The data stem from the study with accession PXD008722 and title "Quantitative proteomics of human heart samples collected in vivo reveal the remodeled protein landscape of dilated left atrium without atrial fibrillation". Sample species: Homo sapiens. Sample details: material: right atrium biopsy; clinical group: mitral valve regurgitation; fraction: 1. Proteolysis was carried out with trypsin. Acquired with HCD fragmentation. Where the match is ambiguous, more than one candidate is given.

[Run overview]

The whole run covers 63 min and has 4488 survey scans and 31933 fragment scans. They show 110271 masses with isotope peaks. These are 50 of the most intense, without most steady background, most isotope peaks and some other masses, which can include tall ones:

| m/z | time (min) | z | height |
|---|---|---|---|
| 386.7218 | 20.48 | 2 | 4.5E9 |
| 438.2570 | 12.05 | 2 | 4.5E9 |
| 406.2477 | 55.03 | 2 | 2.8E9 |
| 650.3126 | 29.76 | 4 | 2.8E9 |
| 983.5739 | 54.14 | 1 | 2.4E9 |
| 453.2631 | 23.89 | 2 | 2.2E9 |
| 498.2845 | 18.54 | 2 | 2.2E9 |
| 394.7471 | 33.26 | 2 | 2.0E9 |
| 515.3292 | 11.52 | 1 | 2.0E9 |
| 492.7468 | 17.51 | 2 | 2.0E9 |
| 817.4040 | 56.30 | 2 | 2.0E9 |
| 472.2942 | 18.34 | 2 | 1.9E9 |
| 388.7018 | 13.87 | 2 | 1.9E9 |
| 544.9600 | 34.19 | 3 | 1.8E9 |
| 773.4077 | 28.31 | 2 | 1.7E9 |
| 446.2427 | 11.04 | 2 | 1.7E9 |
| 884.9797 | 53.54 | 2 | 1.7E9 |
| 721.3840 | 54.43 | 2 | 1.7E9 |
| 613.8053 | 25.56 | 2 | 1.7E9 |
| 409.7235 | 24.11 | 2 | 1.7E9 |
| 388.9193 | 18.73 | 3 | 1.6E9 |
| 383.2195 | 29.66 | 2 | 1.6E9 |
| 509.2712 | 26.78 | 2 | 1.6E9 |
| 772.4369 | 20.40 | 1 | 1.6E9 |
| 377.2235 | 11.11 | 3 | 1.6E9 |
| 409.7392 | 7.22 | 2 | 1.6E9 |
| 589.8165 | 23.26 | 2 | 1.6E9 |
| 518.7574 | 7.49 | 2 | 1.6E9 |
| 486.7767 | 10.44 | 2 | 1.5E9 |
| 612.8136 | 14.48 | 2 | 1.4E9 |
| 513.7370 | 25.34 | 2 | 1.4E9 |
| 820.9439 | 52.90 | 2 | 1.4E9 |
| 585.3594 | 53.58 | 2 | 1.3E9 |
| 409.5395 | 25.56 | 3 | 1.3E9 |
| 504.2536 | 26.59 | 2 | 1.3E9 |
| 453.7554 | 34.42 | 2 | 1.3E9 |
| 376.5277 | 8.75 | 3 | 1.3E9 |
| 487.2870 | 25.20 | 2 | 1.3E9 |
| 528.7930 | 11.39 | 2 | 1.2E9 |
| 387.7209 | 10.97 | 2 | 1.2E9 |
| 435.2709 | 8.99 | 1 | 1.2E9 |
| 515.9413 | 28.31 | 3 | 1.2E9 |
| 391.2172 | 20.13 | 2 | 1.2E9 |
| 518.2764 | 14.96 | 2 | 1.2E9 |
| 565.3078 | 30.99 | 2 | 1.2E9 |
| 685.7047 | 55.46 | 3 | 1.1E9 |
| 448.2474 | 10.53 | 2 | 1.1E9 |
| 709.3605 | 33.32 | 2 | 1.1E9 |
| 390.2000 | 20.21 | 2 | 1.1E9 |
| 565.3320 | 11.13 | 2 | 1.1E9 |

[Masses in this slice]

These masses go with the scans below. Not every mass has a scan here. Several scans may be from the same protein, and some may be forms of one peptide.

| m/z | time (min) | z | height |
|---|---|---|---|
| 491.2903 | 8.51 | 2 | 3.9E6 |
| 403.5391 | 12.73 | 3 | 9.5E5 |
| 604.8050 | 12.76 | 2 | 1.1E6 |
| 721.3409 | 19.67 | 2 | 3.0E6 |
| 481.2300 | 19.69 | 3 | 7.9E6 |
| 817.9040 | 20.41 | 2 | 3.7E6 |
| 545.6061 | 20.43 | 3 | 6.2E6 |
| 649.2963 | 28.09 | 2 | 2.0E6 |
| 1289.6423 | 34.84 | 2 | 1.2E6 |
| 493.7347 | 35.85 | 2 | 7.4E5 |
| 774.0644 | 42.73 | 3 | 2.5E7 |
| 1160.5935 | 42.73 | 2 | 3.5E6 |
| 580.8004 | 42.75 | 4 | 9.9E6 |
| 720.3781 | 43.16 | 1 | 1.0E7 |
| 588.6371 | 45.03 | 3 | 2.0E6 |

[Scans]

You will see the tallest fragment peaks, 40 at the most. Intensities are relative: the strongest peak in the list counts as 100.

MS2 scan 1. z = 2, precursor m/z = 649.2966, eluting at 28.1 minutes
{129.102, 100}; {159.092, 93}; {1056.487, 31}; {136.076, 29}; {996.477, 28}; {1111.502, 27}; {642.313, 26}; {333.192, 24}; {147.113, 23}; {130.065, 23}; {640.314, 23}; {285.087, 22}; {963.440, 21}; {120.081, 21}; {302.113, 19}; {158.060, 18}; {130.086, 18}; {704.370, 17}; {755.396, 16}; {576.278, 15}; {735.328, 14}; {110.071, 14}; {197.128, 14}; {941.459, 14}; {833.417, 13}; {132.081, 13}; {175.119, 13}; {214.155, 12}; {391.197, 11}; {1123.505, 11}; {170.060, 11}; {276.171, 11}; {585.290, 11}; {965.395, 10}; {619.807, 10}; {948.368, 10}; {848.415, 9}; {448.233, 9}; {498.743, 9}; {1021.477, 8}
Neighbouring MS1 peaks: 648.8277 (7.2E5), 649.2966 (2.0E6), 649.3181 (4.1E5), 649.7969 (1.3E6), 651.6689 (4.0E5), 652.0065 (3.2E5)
Interpretation: WDYEKNEWK (99%)
Identified fragments: 129.102 (y1-H2O), 130.086 (y1-NH3), 136.076 (imm. Y), 147.113 (y1), 159.092 (imm. W), 302.113 (b2), 333.192 (y2), 498.743 (y7++), 576.278 (y4), 704.370 (y5), 833.417 (y6), 948.368 (b7-NH3), 965.395 (b7), 996.477 (y7), 1111.502 (y8)

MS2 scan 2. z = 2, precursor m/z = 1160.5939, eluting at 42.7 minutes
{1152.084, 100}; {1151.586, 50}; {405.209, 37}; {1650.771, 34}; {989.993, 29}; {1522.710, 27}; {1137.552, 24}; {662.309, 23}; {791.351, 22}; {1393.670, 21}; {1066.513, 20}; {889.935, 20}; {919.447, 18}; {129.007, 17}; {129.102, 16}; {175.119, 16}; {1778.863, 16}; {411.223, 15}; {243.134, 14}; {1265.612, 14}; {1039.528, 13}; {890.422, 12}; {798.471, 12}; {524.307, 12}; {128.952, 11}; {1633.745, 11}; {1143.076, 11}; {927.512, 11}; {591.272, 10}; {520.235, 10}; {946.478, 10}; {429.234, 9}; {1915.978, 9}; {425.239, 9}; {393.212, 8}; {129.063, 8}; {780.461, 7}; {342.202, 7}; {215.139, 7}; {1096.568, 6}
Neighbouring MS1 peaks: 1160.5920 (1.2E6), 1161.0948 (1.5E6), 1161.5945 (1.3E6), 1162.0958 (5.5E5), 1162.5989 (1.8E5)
Interpretation: ELVSLKQEQQAFKEAADTER (99%)
Identified fragments: 175.119 (y1), 215.139 (a2), 243.134 (b2), 342.202 (b3), 405.209 (y3), 411.223 (b4-H2O), 429.234 (b4), 520.235 (y4), 524.307 (b5-H2O), 591.272 (y5), 662.309 (y6), 780.461 (b7-H2O), 791.351 (y7), 798.471 (b7), 889.935 (y15++), 919.447 (y8), 927.512 (b8), 946.478 (y16++), 989.993 (y17++), 1039.528 (y18++), 1066.513 (y9), 1137.552 (y10), 1151.586 (prec-H2O++), 1152.084 (prec-NH3++), 1265.612 (y11), 1393.670 (y12), 1522.710 (y13), 1633.745 (y14-NH3), 1650.771 (y14), 1778.863 (y15), 1915.978 (b17)

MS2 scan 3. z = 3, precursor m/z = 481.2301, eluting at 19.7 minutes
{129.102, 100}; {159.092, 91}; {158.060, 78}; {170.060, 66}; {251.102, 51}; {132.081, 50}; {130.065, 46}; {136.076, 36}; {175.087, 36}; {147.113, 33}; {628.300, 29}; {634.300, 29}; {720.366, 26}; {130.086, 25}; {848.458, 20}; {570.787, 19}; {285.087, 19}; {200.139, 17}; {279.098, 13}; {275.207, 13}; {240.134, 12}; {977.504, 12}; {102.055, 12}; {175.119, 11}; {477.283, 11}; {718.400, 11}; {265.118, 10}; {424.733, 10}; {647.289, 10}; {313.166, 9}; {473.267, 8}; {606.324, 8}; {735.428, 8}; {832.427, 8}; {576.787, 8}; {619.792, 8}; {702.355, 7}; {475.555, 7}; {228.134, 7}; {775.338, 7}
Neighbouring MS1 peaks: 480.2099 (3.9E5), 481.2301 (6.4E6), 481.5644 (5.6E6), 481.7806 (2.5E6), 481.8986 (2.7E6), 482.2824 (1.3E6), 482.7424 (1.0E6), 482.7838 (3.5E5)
Relative to scan 1, the neutral mass is about 144.09 Da heavier. Shared peaks include that scan's y1. Moved by the same mass, divided by the ion's charge: that scan's y2 to 477.283 (y3 here), y4 to 720.366 (y5 here), y5 to 848.458 (y6 here), y6 to 977.504 (y7 here), y7++ to 570.787 (y8++ here).
Interpretation: WDYEKNEW[+15.9949]KK (90%)
Identified fragments: 102.055 (imm. E), 129.102 (y1-H2O), 130.086 (y1-NH3), 136.076 (imm. Y), 147.113 (y1), 159.092 (imm. W), 275.207 (y2), 424.733 (y6++), 475.555 (prec-NH3+++), 477.283 (y3), 570.787 (y8++), 606.324 (y4), 619.792 (y9-NH3++), 628.300 (y9++), 702.355 (y5-H2O), 720.366 (y5), 848.458 (y6), 977.504 (y7)

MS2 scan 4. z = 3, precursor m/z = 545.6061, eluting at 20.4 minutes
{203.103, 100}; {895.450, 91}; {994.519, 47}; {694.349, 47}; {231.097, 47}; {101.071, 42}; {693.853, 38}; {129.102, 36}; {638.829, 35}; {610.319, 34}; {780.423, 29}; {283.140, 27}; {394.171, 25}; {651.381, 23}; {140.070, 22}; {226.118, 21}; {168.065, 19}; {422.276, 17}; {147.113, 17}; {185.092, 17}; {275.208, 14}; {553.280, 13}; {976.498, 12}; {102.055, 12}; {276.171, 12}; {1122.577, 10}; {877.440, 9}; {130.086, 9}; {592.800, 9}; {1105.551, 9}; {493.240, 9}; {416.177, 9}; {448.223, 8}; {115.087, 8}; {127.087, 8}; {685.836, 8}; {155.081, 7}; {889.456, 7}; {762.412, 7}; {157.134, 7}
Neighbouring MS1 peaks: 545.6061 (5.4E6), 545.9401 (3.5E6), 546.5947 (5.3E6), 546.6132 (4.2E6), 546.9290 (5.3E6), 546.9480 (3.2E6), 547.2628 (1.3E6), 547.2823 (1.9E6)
Interpretation: TEQGPQVDETQFKK (99%)
Identified fragments: 101.071 (imm. Q), 102.055 (imm. E), 127.087 (internal-GP-CO), 129.102 (y1-H2O), 130.086 (y1-NH3), 147.113 (y1), 155.081 (internal-GP), 203.103 (a2), 226.118 (internal-PQ), 231.097 (b2), 275.208 (y2), 276.171 (internal-FK), 283.140 (internal-QGP), 416.177 (b4), 422.276 (y3), 553.280 (y9-NH3++), 610.319 (y10++), 638.829 (y11++), 651.381 (y5), 693.853 (y12-H2O++), 694.349 (y12-NH3++), 762.412 (y6-H2O), 780.423 (y6), 877.440 (y7-H2O), 895.450 (y7), 994.519 (y8), 1105.551 (y9-NH3), 1122.577 (y9)

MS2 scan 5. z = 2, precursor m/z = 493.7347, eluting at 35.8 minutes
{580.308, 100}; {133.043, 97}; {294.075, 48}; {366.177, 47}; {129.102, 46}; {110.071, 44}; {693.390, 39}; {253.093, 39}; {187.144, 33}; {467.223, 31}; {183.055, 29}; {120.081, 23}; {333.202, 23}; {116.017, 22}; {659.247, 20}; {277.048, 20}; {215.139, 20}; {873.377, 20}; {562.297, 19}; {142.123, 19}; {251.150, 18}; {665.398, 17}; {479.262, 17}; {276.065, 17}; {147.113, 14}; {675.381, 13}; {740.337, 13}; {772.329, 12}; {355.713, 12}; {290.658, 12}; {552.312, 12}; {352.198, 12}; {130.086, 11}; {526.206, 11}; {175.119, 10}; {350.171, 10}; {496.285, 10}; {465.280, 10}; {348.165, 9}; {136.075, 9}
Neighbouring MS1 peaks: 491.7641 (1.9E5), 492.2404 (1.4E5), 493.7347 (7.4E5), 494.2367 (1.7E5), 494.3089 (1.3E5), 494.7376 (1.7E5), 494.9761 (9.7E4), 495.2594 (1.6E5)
Interpretation: LTLHDLC[+57.0215]D (99%)
Identified fragments: 110.071 (imm. H), 133.043 (imm. C(cam)), 187.144 (a2), 215.139 (b2), 251.150 (internal-LH), 253.093 (internal-HD), 276.065 (y2-H2O), 290.658 (b5++), 294.075 (y2), 352.198 (internal-TLH), 366.177 (internal-LHD), 465.280 (b4), 467.223 (internal-TLHD), 479.262 (internal-LHDL), 526.206 (internal-HDLC[+57.0215]), 552.312 (a5), 562.297 (b5-H2O), 580.308 (b5), 659.247 (y5), 665.398 (a6), 675.381 (b6-H2O), 693.390 (b6), 772.329 (y6), 873.377 (y7)

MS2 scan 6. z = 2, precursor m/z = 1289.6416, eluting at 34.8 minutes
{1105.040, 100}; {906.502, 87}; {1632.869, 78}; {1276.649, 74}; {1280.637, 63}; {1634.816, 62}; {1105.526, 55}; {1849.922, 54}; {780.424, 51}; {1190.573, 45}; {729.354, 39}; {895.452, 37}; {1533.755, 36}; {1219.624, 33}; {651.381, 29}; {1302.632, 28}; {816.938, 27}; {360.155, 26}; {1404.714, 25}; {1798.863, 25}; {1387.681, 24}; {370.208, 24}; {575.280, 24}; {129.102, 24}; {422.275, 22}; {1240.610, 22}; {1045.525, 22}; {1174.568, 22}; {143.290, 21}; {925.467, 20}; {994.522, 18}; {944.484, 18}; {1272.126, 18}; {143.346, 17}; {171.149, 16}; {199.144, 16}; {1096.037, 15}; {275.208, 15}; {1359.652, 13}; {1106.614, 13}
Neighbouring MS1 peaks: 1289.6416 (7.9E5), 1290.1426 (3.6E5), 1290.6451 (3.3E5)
Against scan 4, this peptide measures about 943.47 Da heavier. Shared peaks include scan 4's y2, y3, y5, y6, y7 and y8. Moved by the same mass: scan 4's b2 to 1174.568 (b11 here), b4 to 1359.652 (b13 here).
Interpretation: VVGNPFDSKTEQGPQVDETQFKK (99%)
Identified fragments: 129.102 (y1-H2O), 171.149 (a2), 199.144 (b2), 275.208 (y2), 360.155 (internal-PFD), 370.208 (b4), 422.275 (y3), 575.280 (internal-PFDSK), 651.381 (y5), 729.354 (b7), 780.424 (y6), 895.452 (y7), 925.467 (y16++), 944.484 (b9), 994.522 (y8), 1045.525 (b10), 1096.037 (y19-H2O++), 1105.040 (y19++), 1174.568 (b11), 1190.573 (y21++), 1219.624 (y10), 1276.649 (y11), 1280.637 (prec-H2O++), 1302.632 (b12), 1359.652 (b13), 1387.681 (y12-NH3), 1404.714 (y12), 1533.755 (y13), 1634.816 (y14), 1798.863 (b17), 1849.922 (y16)

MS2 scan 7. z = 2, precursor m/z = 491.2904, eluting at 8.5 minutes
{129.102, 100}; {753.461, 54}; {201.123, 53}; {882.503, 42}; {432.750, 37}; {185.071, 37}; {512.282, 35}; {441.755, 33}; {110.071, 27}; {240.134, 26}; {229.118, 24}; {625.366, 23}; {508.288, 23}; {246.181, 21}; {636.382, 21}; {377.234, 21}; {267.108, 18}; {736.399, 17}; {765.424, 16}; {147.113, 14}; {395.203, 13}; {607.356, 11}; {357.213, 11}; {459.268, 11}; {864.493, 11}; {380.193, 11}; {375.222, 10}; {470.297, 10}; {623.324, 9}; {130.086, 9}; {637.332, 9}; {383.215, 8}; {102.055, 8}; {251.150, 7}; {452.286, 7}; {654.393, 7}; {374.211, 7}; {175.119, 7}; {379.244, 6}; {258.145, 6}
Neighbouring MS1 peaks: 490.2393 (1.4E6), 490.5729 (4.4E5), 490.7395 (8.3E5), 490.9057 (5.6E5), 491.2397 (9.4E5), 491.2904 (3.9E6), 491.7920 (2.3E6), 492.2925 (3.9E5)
Interpretation: VEKIHEKV (99%)
Identified fragments: 102.055 (imm. E), 110.071 (imm. H), 201.123 (a2), 229.118 (b2), 240.134 (internal-EK-H2O), 246.181 (y2), 251.150 (internal-IH), 258.145 (internal-EK), 267.108 (internal-HE), 357.213 (b3), 375.222 (y3), 377.234 (y6++), 379.244 (internal-KIH), 380.193 (internal-IHE), 395.203 (internal-HEK), 432.750 (b7++), 441.755 (y7++), 452.286 (b4-H2O), 470.297 (b4), 508.288 (internal-EKIH), 512.282 (y4), 607.356 (b5), 625.366 (y5), 736.399 (b6), 753.461 (y6), 864.493 (b7), 882.503 (y7)

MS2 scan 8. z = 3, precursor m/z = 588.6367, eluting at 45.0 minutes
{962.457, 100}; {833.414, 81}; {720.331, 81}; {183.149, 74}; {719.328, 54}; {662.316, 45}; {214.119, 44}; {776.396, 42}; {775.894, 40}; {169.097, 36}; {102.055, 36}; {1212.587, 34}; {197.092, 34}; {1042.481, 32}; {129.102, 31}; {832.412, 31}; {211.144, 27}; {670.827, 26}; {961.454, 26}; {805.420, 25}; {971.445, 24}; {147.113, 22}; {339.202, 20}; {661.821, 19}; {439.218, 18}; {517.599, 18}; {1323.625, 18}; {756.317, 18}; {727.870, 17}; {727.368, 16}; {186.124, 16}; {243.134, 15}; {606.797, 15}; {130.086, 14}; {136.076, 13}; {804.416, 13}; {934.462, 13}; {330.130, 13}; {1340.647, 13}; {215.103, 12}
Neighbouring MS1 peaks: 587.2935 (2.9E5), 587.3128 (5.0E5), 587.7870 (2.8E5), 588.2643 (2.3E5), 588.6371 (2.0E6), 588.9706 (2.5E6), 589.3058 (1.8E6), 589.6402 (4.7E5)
Interpretation: VNPIQGLASKW[+15.9949]DYEK (75%); another sequence or form (25%)
Identified fragments: 102.055 (imm. E), 129.102 (y1-H2O), 130.086 (y1-NH3), 136.076 (imm. Y), 147.113 (y1), 186.124 (a2), 197.092 (b2-NH3), 214.119 (b2), 339.202 (internal-PIQ), 439.218 (y3), 517.599 (y13+++), 606.797 (y10++), 661.821 (y11-H2O++), 662.316 (y11-NH3++), 670.827 (y11++), 727.368 (y12++), 727.870 (y12++ iso1), 756.317 (y5), 775.894 (y13++), 776.396 (y13++ iso1), 971.445 (y7), 1042.481 (y8), 1212.587 (y10), 1323.625 (y11-NH3), 1340.647 (y11)

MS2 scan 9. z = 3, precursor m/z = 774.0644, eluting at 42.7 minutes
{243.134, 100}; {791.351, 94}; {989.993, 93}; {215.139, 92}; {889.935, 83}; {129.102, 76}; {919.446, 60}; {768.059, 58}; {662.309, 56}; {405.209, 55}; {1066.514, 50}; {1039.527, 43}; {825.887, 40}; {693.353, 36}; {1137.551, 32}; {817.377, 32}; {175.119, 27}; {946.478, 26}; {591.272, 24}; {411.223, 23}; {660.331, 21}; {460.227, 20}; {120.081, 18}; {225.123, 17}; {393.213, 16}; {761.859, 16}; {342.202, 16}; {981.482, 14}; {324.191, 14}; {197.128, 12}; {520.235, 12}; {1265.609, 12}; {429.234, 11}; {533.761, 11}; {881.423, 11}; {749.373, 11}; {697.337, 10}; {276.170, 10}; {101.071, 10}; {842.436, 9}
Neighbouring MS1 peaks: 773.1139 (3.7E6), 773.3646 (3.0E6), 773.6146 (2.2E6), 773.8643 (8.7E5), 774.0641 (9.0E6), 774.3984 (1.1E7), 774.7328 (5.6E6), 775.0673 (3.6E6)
The same neutral mass as scan 2, in a different charge state and at about the same time. Recurring here: scan 2's y8, y9, y10, y11, y15++, y16++, y17++ and y18++.
Interpretation: ELVSLKQEQQAFKEAADTER (99%)
Identified fragments: 101.071 (imm. Q), 120.081 (imm. F), 175.119 (y1), 215.139 (a2), 225.123 (b2-H2O), 243.134 (b2), 276.170 (internal-FK), 324.191 (b3-H2O), 342.202 (b3), 405.209 (y3), 411.223 (b4-H2O), 429.234 (b4), 460.227 (y8++), 520.235 (y4), 533.761 (y9++), 591.272 (y5), 660.331 (y17+++), 662.309 (y6), 693.353 (y18+++), 697.337 (y12++), 761.859 (y13++), 768.059 (prec-H2O+++), 791.351 (y7), 817.377 (y14-NH3++), 825.887 (y14++), 881.423 (y15-NH3++), 889.935 (y15++), 919.446 (y8), 946.478 (y16++), 981.482 (y17-NH3++), 989.993 (y17++), 1039.527 (y18++), 1066.514 (y9), 1137.551 (y10), 1265.609 (y11)

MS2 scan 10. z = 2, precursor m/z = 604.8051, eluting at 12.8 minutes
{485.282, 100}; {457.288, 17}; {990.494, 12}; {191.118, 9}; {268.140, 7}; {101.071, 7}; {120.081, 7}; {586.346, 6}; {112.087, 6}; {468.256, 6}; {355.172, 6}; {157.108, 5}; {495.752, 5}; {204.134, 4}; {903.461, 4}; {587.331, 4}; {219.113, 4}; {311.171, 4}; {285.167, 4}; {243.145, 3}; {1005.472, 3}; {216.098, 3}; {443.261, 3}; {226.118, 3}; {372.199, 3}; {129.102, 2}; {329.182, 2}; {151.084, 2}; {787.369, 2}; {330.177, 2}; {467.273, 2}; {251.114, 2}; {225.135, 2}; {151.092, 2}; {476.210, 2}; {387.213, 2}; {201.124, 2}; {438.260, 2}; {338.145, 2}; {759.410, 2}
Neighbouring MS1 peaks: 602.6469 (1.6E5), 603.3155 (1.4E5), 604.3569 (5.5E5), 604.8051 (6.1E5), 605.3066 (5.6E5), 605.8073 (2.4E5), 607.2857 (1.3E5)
Interpretation: AFSGSGNRLDGK (90%)
Identified fragments: 112.087 (imm. R-NH3), 120.081 (imm. F), 129.102 (y1-H2O), 191.118 (a2), 204.134 (y2), 219.113 (b2), 495.752 (y10++), 759.410 (y7), 903.461 (y9), 990.494 (y10), 1005.472 (b10)

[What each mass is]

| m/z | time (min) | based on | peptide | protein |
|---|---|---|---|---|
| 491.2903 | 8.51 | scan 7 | VEKIHEKV | CKAP4 |
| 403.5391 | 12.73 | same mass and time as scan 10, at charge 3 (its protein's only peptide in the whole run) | AFSGSGNRLDGK | UFD1 (rests on one peptide) |
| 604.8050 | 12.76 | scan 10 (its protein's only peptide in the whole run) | AFSGSGNRLDGK | UFD1 (rests on one peptide) |
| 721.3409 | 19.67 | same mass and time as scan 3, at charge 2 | WDYEKNEW[+15.9949]KK | COX4I1 |
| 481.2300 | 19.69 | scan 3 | WDYEKNEW[+15.9949]KK | COX4I1 |
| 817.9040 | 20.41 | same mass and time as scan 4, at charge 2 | TEQGPQVDETQFKK | ALDH2 |
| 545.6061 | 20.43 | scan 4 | TEQGPQVDETQFKK | ALDH2 |
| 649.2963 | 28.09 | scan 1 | WDYEKNEWK | COX4I1 |
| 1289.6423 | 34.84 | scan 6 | VVGNPFDSKTEQGPQVDETQFKK | ALDH2 |
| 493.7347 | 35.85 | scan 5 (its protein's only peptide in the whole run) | LTLHDLC[+57.0215]D | TPM3 (rests on one peptide) |
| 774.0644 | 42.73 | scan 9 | ELVSLKQEQQAFKEAADTER | CKAP4 |
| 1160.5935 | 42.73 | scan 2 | ELVSLKQEQQAFKEAADTER | CKAP4 |
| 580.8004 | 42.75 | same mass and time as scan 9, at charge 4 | ELVSLKQEQQAFKEAADTER | CKAP4 |
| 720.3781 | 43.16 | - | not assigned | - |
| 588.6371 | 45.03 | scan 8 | VNPIQGLASKW[+15.9949]DYEK (uncertain) | COX4I1, if the peptide is right |

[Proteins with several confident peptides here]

- Scans 1 and 3: 2 peptides of Cytochrome c oxidase subunit 4 isoform 1, mitochondrial (COX4I1, P13073). These scans cover residues 160-169 of its 169 residues. Scan 8 may belong here too.
- Scans 2, 7 and 9: 2 peptides of Cytoskeleton-associated protein 4 (CKAP4, Q07065). These scans cover residues 327-346 and 595-602 of its 602 residues.
- Scans 4 and 6: 2 peptides of Aldehyde dehydrogenase, mitochondrial (ALDH2, P05091). These scans cover residues 347-369 of its 517 residues.